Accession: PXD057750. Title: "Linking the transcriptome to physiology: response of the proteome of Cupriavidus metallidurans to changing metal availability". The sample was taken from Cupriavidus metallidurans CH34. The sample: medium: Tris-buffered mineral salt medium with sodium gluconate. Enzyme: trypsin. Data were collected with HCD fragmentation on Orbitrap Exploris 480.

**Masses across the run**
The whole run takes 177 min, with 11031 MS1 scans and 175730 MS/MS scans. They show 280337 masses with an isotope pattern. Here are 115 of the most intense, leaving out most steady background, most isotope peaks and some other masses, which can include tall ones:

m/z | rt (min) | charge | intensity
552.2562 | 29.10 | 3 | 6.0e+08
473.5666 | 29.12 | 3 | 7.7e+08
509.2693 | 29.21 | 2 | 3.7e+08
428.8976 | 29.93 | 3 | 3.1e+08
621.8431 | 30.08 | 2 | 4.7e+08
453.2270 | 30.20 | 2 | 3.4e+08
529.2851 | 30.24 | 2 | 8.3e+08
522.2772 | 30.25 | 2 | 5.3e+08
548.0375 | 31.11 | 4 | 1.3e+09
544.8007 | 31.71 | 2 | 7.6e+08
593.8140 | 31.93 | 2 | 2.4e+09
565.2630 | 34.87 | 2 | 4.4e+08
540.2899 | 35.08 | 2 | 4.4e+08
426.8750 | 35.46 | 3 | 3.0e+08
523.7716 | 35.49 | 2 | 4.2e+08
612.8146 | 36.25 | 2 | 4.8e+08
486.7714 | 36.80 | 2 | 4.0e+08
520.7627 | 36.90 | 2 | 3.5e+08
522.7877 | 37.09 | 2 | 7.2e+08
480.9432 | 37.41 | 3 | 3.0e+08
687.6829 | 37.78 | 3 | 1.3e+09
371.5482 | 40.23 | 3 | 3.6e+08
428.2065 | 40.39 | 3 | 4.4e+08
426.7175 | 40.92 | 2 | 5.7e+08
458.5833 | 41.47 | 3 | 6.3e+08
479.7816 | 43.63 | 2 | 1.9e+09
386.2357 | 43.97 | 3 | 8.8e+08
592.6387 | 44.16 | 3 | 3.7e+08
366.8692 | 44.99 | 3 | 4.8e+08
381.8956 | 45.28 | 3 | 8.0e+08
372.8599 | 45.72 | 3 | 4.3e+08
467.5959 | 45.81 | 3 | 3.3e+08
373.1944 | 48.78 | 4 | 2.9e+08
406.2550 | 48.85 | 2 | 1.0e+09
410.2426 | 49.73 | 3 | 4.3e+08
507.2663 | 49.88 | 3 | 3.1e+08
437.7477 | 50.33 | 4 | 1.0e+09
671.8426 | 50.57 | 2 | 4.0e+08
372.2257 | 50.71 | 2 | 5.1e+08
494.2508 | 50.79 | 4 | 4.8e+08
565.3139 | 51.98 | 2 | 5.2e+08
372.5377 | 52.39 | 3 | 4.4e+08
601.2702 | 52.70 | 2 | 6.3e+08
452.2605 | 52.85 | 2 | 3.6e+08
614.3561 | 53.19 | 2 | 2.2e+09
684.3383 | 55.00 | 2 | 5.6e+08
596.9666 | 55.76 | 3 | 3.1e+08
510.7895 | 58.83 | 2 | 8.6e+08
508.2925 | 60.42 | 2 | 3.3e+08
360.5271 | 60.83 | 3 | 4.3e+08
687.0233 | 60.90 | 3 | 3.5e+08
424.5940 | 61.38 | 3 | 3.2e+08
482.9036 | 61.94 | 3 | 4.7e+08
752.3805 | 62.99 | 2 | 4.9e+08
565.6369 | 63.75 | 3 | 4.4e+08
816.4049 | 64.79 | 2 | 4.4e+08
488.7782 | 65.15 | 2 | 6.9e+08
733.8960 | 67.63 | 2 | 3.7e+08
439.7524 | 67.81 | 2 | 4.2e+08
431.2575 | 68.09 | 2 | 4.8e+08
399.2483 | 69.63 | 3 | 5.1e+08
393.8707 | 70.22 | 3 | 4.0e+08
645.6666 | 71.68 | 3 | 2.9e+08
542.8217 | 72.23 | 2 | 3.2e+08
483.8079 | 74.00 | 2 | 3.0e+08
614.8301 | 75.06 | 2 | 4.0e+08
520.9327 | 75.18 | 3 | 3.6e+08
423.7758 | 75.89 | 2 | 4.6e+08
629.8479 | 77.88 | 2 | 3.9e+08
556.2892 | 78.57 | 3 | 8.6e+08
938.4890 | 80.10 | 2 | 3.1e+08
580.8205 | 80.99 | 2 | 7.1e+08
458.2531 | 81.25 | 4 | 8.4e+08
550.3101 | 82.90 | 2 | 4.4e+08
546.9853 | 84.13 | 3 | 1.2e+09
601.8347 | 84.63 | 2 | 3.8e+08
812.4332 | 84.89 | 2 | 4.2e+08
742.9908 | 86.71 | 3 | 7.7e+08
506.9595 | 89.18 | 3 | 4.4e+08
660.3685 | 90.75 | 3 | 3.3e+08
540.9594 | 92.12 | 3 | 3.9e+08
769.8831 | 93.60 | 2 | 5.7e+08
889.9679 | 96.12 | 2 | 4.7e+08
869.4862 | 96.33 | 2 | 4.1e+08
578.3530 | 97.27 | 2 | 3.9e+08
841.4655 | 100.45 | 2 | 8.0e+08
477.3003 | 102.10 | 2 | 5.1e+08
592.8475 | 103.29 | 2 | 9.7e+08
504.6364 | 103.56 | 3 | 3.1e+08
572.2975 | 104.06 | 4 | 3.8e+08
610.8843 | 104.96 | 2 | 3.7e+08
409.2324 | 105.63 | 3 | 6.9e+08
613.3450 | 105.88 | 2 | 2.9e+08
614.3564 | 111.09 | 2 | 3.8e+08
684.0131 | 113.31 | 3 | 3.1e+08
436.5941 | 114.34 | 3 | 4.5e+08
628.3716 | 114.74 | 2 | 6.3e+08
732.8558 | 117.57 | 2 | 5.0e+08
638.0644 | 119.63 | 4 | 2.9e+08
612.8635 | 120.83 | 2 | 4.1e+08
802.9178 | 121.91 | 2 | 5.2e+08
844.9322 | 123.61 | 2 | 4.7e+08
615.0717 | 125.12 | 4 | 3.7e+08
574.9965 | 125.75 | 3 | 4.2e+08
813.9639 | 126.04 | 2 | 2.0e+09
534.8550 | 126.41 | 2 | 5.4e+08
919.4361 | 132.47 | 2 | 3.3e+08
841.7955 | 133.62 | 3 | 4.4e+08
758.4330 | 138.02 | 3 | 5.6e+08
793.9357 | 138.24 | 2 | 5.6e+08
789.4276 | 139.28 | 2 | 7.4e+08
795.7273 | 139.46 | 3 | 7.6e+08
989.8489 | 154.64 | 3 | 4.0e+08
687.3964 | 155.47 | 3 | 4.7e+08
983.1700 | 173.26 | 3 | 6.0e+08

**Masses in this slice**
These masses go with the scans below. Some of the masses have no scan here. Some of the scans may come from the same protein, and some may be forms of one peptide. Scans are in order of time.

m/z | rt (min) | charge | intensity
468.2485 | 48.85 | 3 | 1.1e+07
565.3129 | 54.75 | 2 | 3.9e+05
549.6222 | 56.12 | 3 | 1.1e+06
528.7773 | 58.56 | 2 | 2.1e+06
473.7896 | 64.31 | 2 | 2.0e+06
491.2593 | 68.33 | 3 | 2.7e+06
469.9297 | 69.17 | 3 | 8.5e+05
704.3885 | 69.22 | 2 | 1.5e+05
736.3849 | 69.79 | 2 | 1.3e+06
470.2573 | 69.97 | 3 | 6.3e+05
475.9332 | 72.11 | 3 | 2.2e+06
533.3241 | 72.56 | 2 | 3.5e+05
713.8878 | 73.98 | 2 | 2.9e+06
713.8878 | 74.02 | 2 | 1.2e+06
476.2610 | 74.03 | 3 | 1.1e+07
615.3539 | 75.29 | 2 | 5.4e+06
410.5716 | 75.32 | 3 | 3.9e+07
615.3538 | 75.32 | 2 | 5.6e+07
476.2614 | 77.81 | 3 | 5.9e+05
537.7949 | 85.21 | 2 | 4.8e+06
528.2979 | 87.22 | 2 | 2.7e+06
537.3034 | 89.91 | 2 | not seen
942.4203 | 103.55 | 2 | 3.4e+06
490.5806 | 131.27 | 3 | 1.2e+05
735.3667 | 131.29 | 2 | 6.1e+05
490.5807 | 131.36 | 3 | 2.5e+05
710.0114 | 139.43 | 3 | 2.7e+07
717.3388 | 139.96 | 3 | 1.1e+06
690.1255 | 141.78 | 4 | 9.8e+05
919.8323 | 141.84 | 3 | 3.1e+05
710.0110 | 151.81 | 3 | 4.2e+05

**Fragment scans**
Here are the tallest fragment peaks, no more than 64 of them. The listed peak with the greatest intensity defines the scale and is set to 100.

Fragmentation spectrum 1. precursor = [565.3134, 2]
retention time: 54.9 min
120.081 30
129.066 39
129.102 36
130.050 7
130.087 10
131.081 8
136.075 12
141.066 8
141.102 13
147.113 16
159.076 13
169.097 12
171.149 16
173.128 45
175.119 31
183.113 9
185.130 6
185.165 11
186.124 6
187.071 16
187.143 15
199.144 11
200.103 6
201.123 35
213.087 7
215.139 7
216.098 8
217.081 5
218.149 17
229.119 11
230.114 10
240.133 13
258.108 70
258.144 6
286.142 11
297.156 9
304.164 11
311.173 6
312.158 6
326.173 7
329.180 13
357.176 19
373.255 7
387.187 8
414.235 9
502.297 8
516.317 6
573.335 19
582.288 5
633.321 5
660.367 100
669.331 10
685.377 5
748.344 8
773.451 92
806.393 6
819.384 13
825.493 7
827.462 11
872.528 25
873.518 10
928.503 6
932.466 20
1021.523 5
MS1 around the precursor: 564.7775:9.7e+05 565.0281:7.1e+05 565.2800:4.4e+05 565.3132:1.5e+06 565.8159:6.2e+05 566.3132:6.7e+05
Proposed peptide: AGEVISAEVVR, confident, 99%
Source protein: 30S ribosomal protein S1 (rpsA, Q1LQG8)
What each peak is: 175.119: y1, 373.255: y3, 502.297: y4, 573.335: y5, 660.367: y6, 773.451: y7, 129.066: b2, 258.108: b3, 357.176: b4, 230.114: a3, 329.180: a4, 131.081: int SA-CO, 141.066: int SA-H2O, 159.076: int SA, 171.149: int VV-CO, 173.128: int IS-CO, 183.113: int IS-H2O, 187.071: int GE, 199.144: int VV, 201.123: int IS, 229.119: int EV, 387.187: int SAEV

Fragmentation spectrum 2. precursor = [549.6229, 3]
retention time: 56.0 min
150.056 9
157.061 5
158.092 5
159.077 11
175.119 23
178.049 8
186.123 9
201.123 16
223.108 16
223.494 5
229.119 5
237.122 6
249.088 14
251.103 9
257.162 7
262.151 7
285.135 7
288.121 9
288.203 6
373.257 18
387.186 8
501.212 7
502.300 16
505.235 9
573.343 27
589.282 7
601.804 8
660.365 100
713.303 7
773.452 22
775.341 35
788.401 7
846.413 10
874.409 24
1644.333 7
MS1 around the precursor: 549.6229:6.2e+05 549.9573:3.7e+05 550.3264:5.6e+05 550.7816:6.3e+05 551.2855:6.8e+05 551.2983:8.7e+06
Proposed peptide: [Carbamidomethyl]-SNMKAGEVISAEVVR, possible, 40% or SNMK[Carbamidomethyl]AGEVISAEVVR, unlikely, 30% or something else, unlikely, 30%
The doubt is over which residue is modified.
Source protein: 30S ribosomal protein S1 (rpsA, Q1LQG8), if the peptide is right
What each peak is, taking the likeliest candidate: 175.119: y1, 373.257: y3, 502.300: y4, 573.343: y5, 660.365: y6, 773.452: y7, 589.282: b5, 775.341: b7, 874.409: b8, 158.092: y1-NH3, 257.162: y2-NH3, 501.212: b4-NH3, 846.413: a8, 159.077: int SA, 201.123: int IS, 229.119: int EV, 288.121: int SAE, 387.186: int SAEV

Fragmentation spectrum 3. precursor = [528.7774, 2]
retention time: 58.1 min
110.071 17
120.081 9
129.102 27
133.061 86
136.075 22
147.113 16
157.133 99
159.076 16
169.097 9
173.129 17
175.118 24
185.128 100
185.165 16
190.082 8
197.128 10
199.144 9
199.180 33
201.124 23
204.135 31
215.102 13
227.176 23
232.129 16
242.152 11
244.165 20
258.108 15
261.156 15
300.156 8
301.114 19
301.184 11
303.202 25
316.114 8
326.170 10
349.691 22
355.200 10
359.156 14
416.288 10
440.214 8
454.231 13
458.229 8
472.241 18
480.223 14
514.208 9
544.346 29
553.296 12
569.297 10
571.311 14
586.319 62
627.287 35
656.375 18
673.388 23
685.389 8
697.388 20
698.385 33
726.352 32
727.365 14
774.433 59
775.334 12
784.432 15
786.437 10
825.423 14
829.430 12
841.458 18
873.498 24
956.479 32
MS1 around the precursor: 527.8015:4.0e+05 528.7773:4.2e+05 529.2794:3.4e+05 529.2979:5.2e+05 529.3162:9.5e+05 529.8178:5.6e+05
Proposed peptide: IDHNFVVVN, confident, 99%
Source protein: 30S ribosomal protein S1 (rpsA, Q1LQG8)
What each peak is: 133.061: y1, 232.129: y2, 480.223: b4, 627.287: b5, 726.352: b6, 825.423: b7, 215.102: y2-NH3, 201.124: a2, 110.071: imm. H, 120.081: imm. F

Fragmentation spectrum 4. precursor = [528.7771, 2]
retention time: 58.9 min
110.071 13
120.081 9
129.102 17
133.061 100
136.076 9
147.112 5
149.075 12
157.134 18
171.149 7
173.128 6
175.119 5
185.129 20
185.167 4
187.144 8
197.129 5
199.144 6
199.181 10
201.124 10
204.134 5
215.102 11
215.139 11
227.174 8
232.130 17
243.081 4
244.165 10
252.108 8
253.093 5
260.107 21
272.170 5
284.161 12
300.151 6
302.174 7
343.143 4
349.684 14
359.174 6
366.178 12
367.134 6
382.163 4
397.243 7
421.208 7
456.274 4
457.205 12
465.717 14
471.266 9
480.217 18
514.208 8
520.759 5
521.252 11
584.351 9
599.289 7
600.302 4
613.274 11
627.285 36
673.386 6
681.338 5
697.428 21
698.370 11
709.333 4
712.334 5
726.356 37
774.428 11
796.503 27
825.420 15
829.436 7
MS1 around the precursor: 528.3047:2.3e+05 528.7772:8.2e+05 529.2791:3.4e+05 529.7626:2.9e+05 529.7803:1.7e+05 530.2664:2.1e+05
The same precursor as scan 3. Shared peaks include that scan's b4, b5, b6, b7, y1 and y2.
Proposed peptide: IDHNFVVVN, confident, 99%
Source protein: 30S ribosomal protein S1 (rpsA, Q1LQG8)
What each peak is: 133.061: y1, 232.130: y2, 366.178: b3, 480.217: b4, 627.285: b5, 726.356: b6, 825.420: b7, 215.102: y2-NH3, 709.333: b6-NH3, 201.124: a2, 599.289: a5, 367.134: int DHN, 110.071: imm. H, 120.081: imm. F

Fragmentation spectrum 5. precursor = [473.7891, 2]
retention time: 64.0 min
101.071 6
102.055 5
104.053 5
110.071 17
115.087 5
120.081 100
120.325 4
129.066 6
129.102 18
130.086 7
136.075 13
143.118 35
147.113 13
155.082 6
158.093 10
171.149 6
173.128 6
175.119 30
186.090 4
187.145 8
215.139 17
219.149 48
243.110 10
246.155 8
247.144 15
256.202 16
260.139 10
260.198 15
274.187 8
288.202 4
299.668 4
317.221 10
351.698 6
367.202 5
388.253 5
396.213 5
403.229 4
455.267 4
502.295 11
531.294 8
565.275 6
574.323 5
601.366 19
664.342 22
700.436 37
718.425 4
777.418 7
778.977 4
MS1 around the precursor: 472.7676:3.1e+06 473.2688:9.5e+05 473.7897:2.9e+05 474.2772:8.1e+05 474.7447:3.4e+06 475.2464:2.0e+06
Proposed peptide: FVVVNAGLK, confident, 99%
Source protein: 30S ribosomal protein S1 (rpsA, Q1LQG8)
What each peak is: 147.113: y1, 260.198: y2, 317.221: y3, 388.253: y4, 502.295: y5, 601.366: y6, 700.436: y7, 247.144: b2, 129.102: y1-H2O, 130.086: y1-NH3, 219.149: a2, 101.071: int AG-CO, 129.066: int AG, 243.110: int NAG, 120.081: imm. F

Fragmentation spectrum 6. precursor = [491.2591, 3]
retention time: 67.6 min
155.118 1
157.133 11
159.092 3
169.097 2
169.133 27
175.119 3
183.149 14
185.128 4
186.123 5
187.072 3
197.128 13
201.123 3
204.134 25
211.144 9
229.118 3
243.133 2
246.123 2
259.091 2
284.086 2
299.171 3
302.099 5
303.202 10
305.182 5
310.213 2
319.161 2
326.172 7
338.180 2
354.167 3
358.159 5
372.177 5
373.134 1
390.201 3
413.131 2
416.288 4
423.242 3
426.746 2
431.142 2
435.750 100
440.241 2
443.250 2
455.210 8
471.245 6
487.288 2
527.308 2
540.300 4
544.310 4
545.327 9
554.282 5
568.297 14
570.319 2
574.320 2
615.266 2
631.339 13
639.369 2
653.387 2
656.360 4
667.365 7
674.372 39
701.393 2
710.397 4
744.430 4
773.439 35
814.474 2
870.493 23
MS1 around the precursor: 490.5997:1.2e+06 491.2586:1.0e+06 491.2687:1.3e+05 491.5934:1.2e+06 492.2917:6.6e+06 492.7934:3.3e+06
Proposed peptide: ALEDGEIISGT[Dehydrated]VTGK, unlikely, 35% or something else, likely, 65%
Source protein: 30S ribosomal protein S1 (rpsA, Q1LQG8), if the peptide is right
What each peak is: 204.134: y2, 305.182: y3, 487.288: y5, 544.310: y6, 631.339: y7, 744.430: y8, 185.128: b2, 615.266: b6, 186.123: y2-H2O, 157.133: a2

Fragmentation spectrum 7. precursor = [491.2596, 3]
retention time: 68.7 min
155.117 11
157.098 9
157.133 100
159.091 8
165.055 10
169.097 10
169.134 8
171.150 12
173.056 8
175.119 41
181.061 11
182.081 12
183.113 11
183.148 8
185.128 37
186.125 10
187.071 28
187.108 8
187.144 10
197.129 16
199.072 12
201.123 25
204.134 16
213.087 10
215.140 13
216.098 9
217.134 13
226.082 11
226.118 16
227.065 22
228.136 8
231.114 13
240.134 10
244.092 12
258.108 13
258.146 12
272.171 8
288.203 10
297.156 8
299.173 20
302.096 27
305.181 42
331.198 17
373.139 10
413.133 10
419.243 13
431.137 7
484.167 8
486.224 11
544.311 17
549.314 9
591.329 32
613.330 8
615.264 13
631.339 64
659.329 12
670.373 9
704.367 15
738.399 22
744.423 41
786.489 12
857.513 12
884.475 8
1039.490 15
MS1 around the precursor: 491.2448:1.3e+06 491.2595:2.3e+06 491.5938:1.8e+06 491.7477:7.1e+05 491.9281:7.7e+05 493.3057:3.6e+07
Proposed peptide: ALEDGEIISGT[Dehydrated]VTGK, likely, 80% or ALEDGEIIS[Dehydrated]GTVTGK, unlikely, 5% or something else, unlikely, 15%
The doubt is over which residue is modified.
Source protein: 30S ribosomal protein S1 (rpsA, Q1LQG8)
What each peak is, taking the likeliest candidate: 204.134: y2, 305.181: y3, 544.311: y6, 631.339: y7, 744.423: y8, 857.513: y9, 185.128: b2, 486.224: b5, 615.264: b6, 186.125: y2-H2O, 187.108: y2-NH3, 613.330: y7-H2O, 157.133: a2, 240.134: int GT[Dehydrated]V, 258.146: int ISG, 302.096: int EDG

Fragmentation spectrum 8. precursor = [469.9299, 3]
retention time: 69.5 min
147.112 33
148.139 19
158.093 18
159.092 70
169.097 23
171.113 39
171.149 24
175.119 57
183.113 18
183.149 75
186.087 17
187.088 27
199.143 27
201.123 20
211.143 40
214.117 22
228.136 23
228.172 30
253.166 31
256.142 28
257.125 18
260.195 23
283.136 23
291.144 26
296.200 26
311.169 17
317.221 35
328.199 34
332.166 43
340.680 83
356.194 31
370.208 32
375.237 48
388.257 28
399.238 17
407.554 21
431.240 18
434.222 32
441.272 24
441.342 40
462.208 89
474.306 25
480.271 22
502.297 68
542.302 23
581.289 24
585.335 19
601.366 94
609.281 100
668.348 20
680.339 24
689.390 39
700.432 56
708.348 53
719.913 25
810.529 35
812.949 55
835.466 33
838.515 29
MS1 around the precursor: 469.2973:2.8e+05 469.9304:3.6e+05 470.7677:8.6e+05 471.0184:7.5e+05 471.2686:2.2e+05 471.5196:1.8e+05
Against scan 5, the neutral mass is about 461.20 Da heavier. The peaks in common include scan 5's y1, y2, y3, y4, y5, y6 and y7. Moved by the same mass: scan 5's b2 to 708.348 (b6 here).
Proposed peptide: ID[Dehydrated]HNFVVVNAGLK, probable, 85% or something else, unlikely, 15%
Source protein: 30S ribosomal protein S1 (rpsA, Q1LQG8)
What each peak is: 147.112: y1, 260.195: y2, 317.221: y3, 388.257: y4, 502.297: y5, 601.366: y6, 700.432: y7, 462.208: b4, 609.281: b5, 708.348: b6, 183.113: a2, 356.194: int NAGL

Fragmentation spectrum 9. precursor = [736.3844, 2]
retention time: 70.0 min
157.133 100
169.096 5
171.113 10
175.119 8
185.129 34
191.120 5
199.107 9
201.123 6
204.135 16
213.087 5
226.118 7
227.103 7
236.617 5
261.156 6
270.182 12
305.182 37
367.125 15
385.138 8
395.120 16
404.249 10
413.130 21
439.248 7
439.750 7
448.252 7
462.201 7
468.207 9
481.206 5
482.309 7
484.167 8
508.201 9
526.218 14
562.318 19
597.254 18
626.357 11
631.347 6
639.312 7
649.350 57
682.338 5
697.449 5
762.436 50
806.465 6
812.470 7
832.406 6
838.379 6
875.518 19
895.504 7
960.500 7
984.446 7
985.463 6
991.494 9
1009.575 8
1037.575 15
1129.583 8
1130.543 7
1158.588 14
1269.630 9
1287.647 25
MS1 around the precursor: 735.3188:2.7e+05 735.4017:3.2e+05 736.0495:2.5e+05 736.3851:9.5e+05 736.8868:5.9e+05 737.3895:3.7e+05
Proposed peptide: ALED[Dehydrated]GEIISGTVTGK, likely, 65% or ALEDGE[Dehydrated]IISGTVTGK, unlikely, 20% or something else, unlikely, 15%
The doubt is over which residue is modified.
Source protein: 30S ribosomal protein S1 (rpsA, Q1LQG8)
What each peak is, taking the likeliest candidate: 204.135: y2, 305.182: y3, 404.249: y4, 562.318: y6, 649.350: y7, 762.436: y8, 875.518: y9, 1158.588: y12, 1287.647: y13, 185.129: b2, 468.207: b5, 597.254: b6, 631.347: y7-H2O, 1269.630: y13-H2O, 157.133: a2, 201.123: int IS, 413.130: int ED[Dehydrated]GE

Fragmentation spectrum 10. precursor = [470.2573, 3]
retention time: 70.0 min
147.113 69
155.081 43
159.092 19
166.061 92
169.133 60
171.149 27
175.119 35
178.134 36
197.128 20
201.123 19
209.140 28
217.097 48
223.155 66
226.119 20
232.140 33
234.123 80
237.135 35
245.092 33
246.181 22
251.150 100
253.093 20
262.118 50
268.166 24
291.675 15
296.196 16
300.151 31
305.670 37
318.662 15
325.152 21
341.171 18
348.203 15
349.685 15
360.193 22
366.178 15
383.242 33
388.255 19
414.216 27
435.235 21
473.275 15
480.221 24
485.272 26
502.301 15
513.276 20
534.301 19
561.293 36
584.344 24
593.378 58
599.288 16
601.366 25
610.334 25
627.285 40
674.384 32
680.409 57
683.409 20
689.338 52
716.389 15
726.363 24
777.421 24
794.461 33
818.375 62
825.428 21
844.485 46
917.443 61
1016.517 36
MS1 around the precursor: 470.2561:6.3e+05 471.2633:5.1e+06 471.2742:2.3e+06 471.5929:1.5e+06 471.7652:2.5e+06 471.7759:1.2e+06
Proposed peptide: IDHNFVVVN[Ammonia-loss]AGLK, unlikely, 30% or something else, likely, 70%
Source protein: 30S ribosomal protein S1 (rpsA, Q1LQG8), if the peptide is right
What each peak is: 147.113: y1, 388.255: y4, 485.272: y5, 584.344: y6, 683.409: y7, 366.178: b3, 480.221: b4, 627.285: b5, 726.363: b6, 825.428: b7, 201.123: a2

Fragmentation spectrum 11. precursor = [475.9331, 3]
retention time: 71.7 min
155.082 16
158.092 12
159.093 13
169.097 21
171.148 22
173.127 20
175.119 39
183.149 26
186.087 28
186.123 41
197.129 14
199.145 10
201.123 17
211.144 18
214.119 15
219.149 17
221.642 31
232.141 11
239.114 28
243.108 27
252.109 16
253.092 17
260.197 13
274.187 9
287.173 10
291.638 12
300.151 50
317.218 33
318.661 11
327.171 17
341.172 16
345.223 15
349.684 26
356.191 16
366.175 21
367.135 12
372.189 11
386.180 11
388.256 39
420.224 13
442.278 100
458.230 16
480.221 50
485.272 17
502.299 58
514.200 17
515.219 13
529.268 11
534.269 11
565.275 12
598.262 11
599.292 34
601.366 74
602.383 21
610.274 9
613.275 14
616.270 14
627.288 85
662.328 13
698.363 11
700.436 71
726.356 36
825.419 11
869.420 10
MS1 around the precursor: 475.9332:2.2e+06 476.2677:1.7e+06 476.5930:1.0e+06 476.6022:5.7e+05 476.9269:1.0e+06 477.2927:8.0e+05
Compared with scan 8, this peptide measures about 18.01 Da heavier. Shared peaks include scan 8's y2, y3, y4, y5, y6 and y7. Moved by the same mass: that scan's b4 to 480.221, b5 to 627.288, b6 to 726.356.
Proposed peptide: IDHNFVVVNAGLK, confident, 99%
Source protein: 30S ribosomal protein S1 (rpsA, Q1LQG8)
What each peak is: 260.197: y2, 317.218: y3, 388.256: y4, 502.299: y5, 601.366: y6, 700.436: y7, 366.175: b3, 480.221: b4, 627.288: b5, 726.356: b6, 825.419: b7, 485.272: y5-NH3, 201.123: a2, 599.292: a5, 698.363: a6, 243.108: int NAG, 356.191: int NAGL, 367.135: int DHN
Likely co-fragmented peptide: THFETLGTVPLGR [z=3] - 175.119: y1, 232.141: y2, 239.114: b2, 345.223: y3, 386.180: b3, 442.278: y4, 616.270: b5

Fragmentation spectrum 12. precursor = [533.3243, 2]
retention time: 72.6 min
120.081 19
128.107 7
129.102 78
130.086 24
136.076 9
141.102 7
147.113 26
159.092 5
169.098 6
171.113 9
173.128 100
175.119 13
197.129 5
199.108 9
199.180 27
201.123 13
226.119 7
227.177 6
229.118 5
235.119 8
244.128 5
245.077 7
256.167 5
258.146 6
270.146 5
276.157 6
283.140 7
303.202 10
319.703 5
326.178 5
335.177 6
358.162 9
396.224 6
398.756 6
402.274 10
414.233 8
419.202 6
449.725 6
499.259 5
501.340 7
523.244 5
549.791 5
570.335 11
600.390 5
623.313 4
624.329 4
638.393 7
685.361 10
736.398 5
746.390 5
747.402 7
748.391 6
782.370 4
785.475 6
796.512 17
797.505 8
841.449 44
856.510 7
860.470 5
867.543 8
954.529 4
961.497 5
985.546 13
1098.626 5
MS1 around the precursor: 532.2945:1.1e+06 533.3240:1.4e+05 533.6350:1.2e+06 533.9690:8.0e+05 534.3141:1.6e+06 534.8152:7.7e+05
Proposed peptide: TPAPVLQALR, probable, 90%
Source protein: Extra-cytoplasmic Solute Receptor protein (bug, Q1LHT9)
What each peak is: 175.119: y1, 796.512: y7, 398.756: y7^2+, 867.543: y8, 199.108: b2, 270.146: b3, 171.113: a2

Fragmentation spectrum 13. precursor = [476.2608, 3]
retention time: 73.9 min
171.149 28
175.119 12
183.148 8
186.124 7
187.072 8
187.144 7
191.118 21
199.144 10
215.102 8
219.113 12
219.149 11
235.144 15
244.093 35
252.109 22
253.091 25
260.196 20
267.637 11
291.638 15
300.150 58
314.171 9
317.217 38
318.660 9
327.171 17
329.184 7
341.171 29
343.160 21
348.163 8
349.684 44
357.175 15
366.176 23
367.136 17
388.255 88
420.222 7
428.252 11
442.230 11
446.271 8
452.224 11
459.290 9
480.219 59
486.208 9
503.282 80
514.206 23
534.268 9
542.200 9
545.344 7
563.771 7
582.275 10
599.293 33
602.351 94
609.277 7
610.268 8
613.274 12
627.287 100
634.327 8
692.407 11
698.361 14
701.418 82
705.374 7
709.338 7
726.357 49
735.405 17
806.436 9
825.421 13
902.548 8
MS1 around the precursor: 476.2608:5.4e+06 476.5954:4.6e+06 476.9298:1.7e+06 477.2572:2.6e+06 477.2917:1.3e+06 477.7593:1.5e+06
Relative to scan 11, this peptide measures about 0.98 Da heavier. The peaks in common include that scan's b3, b4, b5, b6, b7, y2, y3 and y4. Shifted by that mass: that scan's y5 to 503.282, y6 to 602.351, y7 to 701.418.
Proposed peptide: IDHNFVVVN[Deamidated]AGLK, confident, 99%
Source protein: 30S ribosomal protein S1 (rpsA, Q1LQG8)
What each peak is: 260.196: y2, 317.217: y3, 388.255: y4, 503.282: y5, 602.351: y6, 701.418: y7, 366.176: b3, 480.219: b4, 627.287: b5, 726.357: b6, 825.421: b7, 348.163: b3-H2O, 609.277: b5-H2O, 452.224: a4, 599.293: a5, 698.361: a6, 171.149: int VV-CO, 187.072: int N[Deamidated]A, 199.144: int VV, 215.102: int VN[Deamidated], 244.093: int N[Deamidated]AG, 252.109: int HN, 253.091: int DH, 314.171: int VVN[Deamidated], 343.160: int VN[Deamidated]AG, 357.175: int N[Deamidated]AGL, 367.136: int DHN, 514.206: int DHNF

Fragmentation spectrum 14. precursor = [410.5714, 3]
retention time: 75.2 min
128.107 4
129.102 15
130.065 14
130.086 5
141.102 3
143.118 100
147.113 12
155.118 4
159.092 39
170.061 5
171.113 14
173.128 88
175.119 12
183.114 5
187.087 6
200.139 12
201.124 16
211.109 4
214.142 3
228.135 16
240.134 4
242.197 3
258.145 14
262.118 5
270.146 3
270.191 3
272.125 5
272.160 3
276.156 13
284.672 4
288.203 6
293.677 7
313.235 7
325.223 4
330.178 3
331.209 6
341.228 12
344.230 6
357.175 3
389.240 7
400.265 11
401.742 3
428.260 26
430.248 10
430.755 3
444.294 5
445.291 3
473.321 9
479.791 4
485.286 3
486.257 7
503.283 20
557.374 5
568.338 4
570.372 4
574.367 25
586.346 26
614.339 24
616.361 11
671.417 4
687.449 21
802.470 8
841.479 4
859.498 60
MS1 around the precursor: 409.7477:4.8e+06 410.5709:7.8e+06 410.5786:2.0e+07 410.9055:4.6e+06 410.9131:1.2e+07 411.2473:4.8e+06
Proposed peptide: RLASWLNLEK, confident, 99%
Source protein: 30S ribosomal protein S1 (rpsA, Q1LQG8)
What each peak is: 147.113: y1, 276.156: y2, 389.240: y3, 503.283: y4, 616.361: y5, 270.191: b2, 341.228: b3, 428.260: b4, 614.339: b5, 841.479: b7, 129.102: y1-H2O, 130.086: y1-NH3, 258.145: y2-H2O, 486.257: y4-NH3, 242.197: a2, 313.235: a3, 400.265: a4, 586.346: a5, 272.160: int LAS, 357.175: int NLE, 159.092: imm. W
Likely co-fragmented peptide: FNLLVGR [z=2] - 175.119: y1, 262.118: b2, 331.209: y3, 444.294: y4, 557.374: y5, 671.417: y6

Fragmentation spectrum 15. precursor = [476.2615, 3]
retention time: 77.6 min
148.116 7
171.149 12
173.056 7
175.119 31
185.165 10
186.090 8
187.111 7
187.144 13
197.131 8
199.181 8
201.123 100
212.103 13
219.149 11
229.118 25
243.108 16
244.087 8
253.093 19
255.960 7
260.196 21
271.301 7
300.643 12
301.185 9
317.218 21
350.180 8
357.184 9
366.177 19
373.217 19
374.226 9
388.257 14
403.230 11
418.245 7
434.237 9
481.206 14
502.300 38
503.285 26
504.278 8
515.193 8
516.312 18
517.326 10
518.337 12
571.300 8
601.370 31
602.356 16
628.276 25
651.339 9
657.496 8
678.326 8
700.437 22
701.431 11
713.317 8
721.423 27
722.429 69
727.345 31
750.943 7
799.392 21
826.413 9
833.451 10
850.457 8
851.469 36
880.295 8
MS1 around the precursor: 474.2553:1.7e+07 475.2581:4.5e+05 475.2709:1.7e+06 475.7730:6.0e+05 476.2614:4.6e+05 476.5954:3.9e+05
Same precursor as scan 13, but 4 min later. A modification may sit on another residue here, which would move the fragments between the two sites. Recurring here: that scan's b3, y2, y3 and y4.
Proposed peptide: IDHN[Deamidated]FVVVNAGLK, confident, 99%
Source protein: 30S ribosomal protein S1 (rpsA, Q1LQG8)
What each peak is: 260.196: y2, 317.218: y3, 388.257: y4, 502.300: y5, 601.370: y6, 301.185: y6^2+, 700.437: y7, 229.118: b2, 366.177: b3, 481.206: b4, 628.276: b5, 727.345: b6, 826.413: b7, 201.123: a2, 243.108: int NAG, 515.193: int DHN[Deamidated]F

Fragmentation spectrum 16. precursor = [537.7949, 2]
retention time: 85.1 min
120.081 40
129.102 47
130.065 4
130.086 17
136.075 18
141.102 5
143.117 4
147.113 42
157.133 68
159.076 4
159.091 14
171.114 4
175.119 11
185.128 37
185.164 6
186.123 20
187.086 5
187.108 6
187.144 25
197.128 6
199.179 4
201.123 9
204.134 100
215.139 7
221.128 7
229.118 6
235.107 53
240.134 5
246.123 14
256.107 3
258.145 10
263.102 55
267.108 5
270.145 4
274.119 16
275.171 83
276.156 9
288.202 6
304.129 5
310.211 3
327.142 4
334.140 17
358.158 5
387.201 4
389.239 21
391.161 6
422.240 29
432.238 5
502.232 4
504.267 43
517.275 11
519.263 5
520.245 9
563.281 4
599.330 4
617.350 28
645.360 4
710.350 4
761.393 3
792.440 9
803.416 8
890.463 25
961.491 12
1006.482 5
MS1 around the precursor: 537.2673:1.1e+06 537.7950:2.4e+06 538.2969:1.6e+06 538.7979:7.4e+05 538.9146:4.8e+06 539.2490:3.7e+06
Relative to scan 14, this peptide measures about 155.12 Da lighter. The peaks in common include scan 14's y1, y2 and y3.
Proposed peptide: LASWLN[Deamidated]LEK, confident, 99%
Source protein: 30S ribosomal protein S1 (rpsA, Q1LQG8)
What each peak is: 147.113: y1, 276.156: y2, 389.239: y3, 504.267: y4, 617.350: y5, 890.463: y7, 961.491: y8, 185.128: b2, 129.102: y1-H2O, 130.086: y1-NH3, 258.145: y2-H2O, 157.133: a2, 358.158: int N[Deamidated]LE, 387.201: int SWL, 502.232: int SWLN[Deamidated], 159.091: imm. W

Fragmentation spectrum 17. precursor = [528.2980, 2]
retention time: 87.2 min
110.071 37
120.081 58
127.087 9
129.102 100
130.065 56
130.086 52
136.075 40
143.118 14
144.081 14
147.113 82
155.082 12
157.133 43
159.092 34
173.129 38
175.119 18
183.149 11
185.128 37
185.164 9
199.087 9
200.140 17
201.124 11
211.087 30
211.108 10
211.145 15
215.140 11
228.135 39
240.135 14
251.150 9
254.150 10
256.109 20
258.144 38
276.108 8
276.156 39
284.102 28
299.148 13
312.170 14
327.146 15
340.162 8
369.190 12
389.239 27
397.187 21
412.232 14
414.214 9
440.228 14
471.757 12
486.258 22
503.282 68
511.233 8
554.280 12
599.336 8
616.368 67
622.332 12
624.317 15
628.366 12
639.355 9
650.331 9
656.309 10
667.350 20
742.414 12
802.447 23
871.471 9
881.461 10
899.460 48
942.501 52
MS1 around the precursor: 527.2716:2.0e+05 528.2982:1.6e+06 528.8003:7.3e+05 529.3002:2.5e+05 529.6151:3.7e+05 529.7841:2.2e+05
Against scan 16, the neutral mass is about 18.99 Da lighter. Recurring here: that scan's b2, y1, y2 and y3. Shifted by that mass: scan 16's y7 to 871.471, y8 to 942.501.
Proposed peptide: LAS[Dehydrated]WLNLEK, probable, 90%
Source protein: 30S ribosomal protein S1 (rpsA, Q1LQG8)
What each peak is: 147.113: y1, 276.156: y2, 389.239: y3, 503.282: y4, 616.368: y5, 802.447: y6, 871.471: y7, 942.501: y8, 471.757: y8^2+, 185.128: b2, 254.150: b3, 440.228: b4, 667.350: b6, 129.102: y1-H2O, 130.086: y1-NH3, 258.144: y2-H2O, 486.258: y4-NH3, 599.336: y5-NH3, 650.331: b6-NH3, 157.133: a2, 412.232: a4, 200.140: int LN-CO, 228.135: int LN, 256.109: int S[Dehydrated]W, 327.146: int AS[Dehydrated]W, 369.190: int S[Dehydrated]WL, 414.214: int WLN, 159.092: imm. W

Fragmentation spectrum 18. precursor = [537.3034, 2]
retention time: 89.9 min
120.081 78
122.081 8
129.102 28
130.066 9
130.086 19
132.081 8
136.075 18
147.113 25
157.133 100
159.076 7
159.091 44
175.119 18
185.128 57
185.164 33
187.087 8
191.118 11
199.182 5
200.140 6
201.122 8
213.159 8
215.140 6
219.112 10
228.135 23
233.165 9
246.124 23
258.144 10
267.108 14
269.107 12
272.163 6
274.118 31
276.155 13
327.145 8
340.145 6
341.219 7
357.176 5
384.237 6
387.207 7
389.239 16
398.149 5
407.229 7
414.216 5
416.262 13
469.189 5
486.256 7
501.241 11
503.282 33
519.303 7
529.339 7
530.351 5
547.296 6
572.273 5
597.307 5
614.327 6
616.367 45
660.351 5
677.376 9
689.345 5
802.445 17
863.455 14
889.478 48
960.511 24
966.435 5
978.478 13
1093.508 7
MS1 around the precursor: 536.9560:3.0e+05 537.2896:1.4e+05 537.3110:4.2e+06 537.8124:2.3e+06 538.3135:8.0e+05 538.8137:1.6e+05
Against scan 16, this peptide measures about 0.98 Da lighter. Shared peaks include that scan's b2, y1, y2 and y3. Shifted by that mass: that scan's y4 to 503.282, y5 to 616.367, y7 to 889.478, y8 to 960.511.
Proposed peptide: LASWLNLEK, confident, 99%
Source protein: 30S ribosomal protein S1 (rpsA, Q1LQG8)
What each peak is: 147.113: y1, 276.155: y2, 389.239: y3, 503.282: y4, 616.367: y5, 802.445: y6, 889.478: y7, 960.511: y8, 185.128: b2, 272.163: b3, 129.102: y1-H2O, 130.086: y1-NH3, 258.144: y2-H2O, 486.256: y4-NH3, 157.133: a2, 159.076: int AS, 200.140: int LN-CO, 228.135: int LN, 246.124: int SW-CO, 274.118: int SW, 341.219: int LNL, 357.176: int NLE, 414.216: int WLN, 159.091: imm. W

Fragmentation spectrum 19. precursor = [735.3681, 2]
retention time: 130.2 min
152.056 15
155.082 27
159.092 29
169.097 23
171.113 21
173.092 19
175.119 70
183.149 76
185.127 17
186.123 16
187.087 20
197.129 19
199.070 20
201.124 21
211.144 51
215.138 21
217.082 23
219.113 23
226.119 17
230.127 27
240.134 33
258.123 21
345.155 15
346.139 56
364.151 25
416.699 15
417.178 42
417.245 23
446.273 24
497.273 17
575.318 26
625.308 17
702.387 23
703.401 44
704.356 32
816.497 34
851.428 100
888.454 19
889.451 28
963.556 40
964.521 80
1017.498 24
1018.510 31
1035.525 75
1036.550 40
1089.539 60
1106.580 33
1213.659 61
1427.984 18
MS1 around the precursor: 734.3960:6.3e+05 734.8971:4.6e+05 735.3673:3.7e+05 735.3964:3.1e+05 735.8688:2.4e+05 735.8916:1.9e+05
Proposed peptide: ESFAALFEESIAR, confident, 99%
Source protein: 30S ribosomal protein S1 (rpsA, Q1LQG8)
What each peak is: 175.119: y1, 446.273: y4, 575.318: y5, 704.356: y6, 851.428: y7, 964.521: y8, 1106.580: y10, 217.082: b2, 364.151: b3, 1018.510: y9-NH3, 199.070: b2-H2O, 346.139: b3-H2O, 417.178: b4-H2O

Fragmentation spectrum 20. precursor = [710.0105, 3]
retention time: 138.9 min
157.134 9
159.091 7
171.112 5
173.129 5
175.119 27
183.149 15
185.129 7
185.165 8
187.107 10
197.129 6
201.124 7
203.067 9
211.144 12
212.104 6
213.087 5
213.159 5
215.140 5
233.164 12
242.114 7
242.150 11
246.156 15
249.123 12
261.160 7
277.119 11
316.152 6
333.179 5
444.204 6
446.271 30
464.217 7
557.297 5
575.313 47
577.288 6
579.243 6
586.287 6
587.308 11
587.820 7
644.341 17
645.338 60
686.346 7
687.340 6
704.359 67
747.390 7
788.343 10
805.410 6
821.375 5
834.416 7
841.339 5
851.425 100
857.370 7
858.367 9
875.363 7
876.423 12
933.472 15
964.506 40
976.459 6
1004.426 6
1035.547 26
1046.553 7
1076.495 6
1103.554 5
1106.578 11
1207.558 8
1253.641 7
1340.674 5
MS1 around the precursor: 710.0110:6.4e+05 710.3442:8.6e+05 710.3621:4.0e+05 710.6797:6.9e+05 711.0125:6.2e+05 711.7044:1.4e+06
Against scan 19, this peptide measures about 658.29 Da heavier. Shared peaks include scan 19's y1, y4, y5, y6, y7, y8 and y10. Shifted by that mass: scan 19's b2 to 875.363 (b8 here).
Proposed peptide: SDLQTNESFAALFEESIAR, confident, 99%
Source protein: 30S ribosomal protein S1 (rpsA, Q1LQG8)
What each peak is: 175.119: y1, 246.156: y2, 446.271: y4, 575.313: y5, 704.359: y6, 851.425: y7, 964.506: y8, 1035.547: y9, 1106.578: y10, 1253.641: y11, 1340.674: y12, 203.067: b2, 316.152: b3, 444.204: b4, 788.343: b7, 875.363: b8, 557.297: y5-H2O, 686.346: y6-H2O, 687.340: y6-NH3, 857.370: b8-H2O, 1004.426: b9-H2O, 157.134: int AL-CO, 173.129: int SI-CO, 185.129: int AL, 201.124: int SI, 233.164: int LF-CO, 242.150: int LQ, 249.123: int FE-CO, 261.160: int LF, 277.119: int FE

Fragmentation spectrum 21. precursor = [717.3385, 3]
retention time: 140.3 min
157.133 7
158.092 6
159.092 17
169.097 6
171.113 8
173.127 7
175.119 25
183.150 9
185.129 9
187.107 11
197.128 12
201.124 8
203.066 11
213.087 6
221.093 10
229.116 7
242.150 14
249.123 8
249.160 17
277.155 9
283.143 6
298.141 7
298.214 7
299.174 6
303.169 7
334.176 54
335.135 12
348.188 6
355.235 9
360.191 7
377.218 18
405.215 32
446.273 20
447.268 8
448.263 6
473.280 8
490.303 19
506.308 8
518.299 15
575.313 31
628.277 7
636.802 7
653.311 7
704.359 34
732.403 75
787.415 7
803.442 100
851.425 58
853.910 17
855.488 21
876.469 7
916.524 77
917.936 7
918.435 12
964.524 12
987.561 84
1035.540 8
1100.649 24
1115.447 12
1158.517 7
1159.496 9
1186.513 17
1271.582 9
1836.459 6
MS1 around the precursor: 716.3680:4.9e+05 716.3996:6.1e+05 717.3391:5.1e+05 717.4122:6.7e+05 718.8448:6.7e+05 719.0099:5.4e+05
Relative to scan 20, the neutral mass is about 21.98 Da heavier. Shared peaks include that scan's b2, y1, y4, y5, y6, y7, y8 and y9.
Proposed peptide: SDLQTNESFAALFEESIAR with a sodium ion in place of a proton (+21.982 Da); the site is not settled, probable, 90%
Source protein: 30S ribosomal protein S1 (rpsA, Q1LQG8)
What each peak is: 175.119: y1, 446.273: y4, 575.313: y5, 704.359: y6, 851.425: y7, 964.524: y8, 1035.540: y9, 853.910: y15^2+, 917.936: y16^2+, 203.066: b2, 1115.447: b10, 1186.513: b11, 158.092: y1-NH3, 298.141: b3-H2O, 918.435: y16^2+ 13C

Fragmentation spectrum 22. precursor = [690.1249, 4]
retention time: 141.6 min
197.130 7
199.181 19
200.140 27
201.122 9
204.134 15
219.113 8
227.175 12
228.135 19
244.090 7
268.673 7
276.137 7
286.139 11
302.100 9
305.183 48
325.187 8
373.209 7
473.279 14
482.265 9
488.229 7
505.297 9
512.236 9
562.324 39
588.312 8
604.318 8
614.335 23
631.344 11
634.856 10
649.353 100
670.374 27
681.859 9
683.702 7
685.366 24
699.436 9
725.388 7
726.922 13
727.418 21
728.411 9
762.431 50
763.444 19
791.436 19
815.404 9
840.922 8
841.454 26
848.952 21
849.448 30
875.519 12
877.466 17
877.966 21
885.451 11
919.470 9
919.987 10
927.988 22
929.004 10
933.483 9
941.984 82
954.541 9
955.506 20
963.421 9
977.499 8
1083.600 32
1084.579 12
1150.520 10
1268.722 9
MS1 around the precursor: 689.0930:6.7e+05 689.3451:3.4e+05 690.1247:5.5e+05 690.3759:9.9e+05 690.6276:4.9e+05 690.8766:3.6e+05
Proposed peptide: RLASWLNLEK[Carbamidomethyl]ALEDGEIISGTVTGK, probable, 90%
Source protein: 30S ribosomal protein S1 (rpsA, Q1LQG8)
What each peak is: 204.134: y2, 305.183: y3, 505.297: y5, 562.324: y6, 649.353: y7, 762.431: y8, 875.519: y9, 614.335: b5, 727.418: b6, 841.454: b7, 954.541: b8, 1083.600: b9, 1268.722: b10, 634.856: b10^2+, 670.374: b11^2+, 726.922: b12^2+, 791.436: b13^2+, 848.952: b14^2+, 877.466: b15^2+, 941.984: b16^2+, 631.344: y7-H2O, 373.209: y8-NH3^2+, 933.483: b16-NH3^2+, 199.181: int II-CO, 200.140: int LN-CO, 201.122: int IS, 227.175: int II, 228.135: int LN, 302.100: int EDG, 849.448: b14^2+ 13C, 877.966: b15^2+ 13C

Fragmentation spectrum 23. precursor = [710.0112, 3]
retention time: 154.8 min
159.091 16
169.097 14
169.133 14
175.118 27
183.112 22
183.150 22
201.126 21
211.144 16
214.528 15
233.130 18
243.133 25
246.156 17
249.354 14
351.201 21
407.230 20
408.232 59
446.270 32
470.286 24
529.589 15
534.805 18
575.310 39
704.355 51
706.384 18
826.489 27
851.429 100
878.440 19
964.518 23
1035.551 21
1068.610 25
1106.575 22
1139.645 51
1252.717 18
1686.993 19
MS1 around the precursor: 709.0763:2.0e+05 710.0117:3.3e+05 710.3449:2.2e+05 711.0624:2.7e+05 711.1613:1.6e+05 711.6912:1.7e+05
Same precursor as scan 20, but 16 min later. The peaks in common include that scan's y2, y4, y5, y6, y7, y8, y9 and y10.
Proposed peptide: SDLQTNESFAALFEESIAR, confident, 99%
Source protein: 30S ribosomal protein S1 (rpsA, Q1LQG8)
What each peak is: 175.118: y1, 246.156: y2, 446.270: y4, 575.310: y5, 704.355: y6, 851.429: y7, 964.518: y8, 1035.551: y9, 1106.575: y10

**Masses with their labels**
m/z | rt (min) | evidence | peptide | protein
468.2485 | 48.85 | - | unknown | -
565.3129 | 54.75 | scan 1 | AGEVISAEVVR | rpsA
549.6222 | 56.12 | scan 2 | [Carbamidomethyl]-SNMKAGEVISAEVVR (only a guess) | rpsA, if the peptide is right
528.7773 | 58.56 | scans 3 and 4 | IDHNFVVVN | rpsA
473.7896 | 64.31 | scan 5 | FVVVNAGLK | rpsA
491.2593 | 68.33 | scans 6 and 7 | ALEDGEIISGT[Dehydrated]VTGK (site uncertain) | rpsA
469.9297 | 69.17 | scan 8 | ID[Dehydrated]HNFVVVNAGLK | rpsA
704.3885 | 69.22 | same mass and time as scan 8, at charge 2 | ID[Dehydrated]HNFVVVNAGLK | rpsA
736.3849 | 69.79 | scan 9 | ALED[Dehydrated]GEIISGTVTGK (site uncertain) | rpsA
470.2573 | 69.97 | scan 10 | IDHNFVVVN[Ammonia-loss]AGLK (only a guess) | rpsA, if the peptide is right
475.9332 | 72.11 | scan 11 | IDHNFVVVNAGLK | rpsA
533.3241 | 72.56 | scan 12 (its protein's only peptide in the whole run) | TPAPVLQALR | bug (rests on one peptide)
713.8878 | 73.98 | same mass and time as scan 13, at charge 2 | IDHNFVVVN[Deamidated]AGLK | rpsA
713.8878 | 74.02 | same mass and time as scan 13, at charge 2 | IDHNFVVVN[Deamidated]AGLK | rpsA
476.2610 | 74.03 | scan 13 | IDHNFVVVN[Deamidated]AGLK | rpsA
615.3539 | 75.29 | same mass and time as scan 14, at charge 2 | RLASWLNLEK | rpsA
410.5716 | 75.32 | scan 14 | RLASWLNLEK | rpsA
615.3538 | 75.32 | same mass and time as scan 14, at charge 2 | RLASWLNLEK | rpsA
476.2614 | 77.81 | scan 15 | IDHN[Deamidated]FVVVNAGLK | rpsA
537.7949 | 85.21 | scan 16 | LASWLN[Deamidated]LEK | rpsA
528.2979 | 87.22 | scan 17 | LAS[Dehydrated]WLNLEK | rpsA
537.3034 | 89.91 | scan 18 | LASWLNLEK | rpsA
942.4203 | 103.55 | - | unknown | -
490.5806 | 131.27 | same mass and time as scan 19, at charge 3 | ESFAALFEESIAR | rpsA
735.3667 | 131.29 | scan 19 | ESFAALFEESIAR | rpsA
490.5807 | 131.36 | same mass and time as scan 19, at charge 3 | ESFAALFEESIAR | rpsA
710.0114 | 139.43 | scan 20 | SDLQTNESFAALFEESIAR | rpsA
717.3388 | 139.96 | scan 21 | SDLQTNESFAALFEESIAR and a sodium ion in place of a proton (+21.982 Da), position not fixed by the fragments | rpsA
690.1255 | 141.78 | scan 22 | RLASWLNLEK[Carbamidomethyl]ALEDGEIISGTVTGK | rpsA
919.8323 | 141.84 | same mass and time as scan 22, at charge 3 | RLASWLNLEK[Carbamidomethyl]ALEDGEIISGTVTGK | rpsA
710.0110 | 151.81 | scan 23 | SDLQTNESFAALFEESIAR | rpsA

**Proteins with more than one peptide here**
- Scans 1, 3, 4, 5, 7, 8, 9, 11, 13, 14, 15, 16, 17, 18, 19, 20, 21, 22 and 23: 10 peptides of 30S ribosomal protein S1 (rpsA, Q1LQG8). These scans cover residues 2-20, 25-48 and 96-120 of its 564 residues. Scans 2, 6 and 10 may belong here too.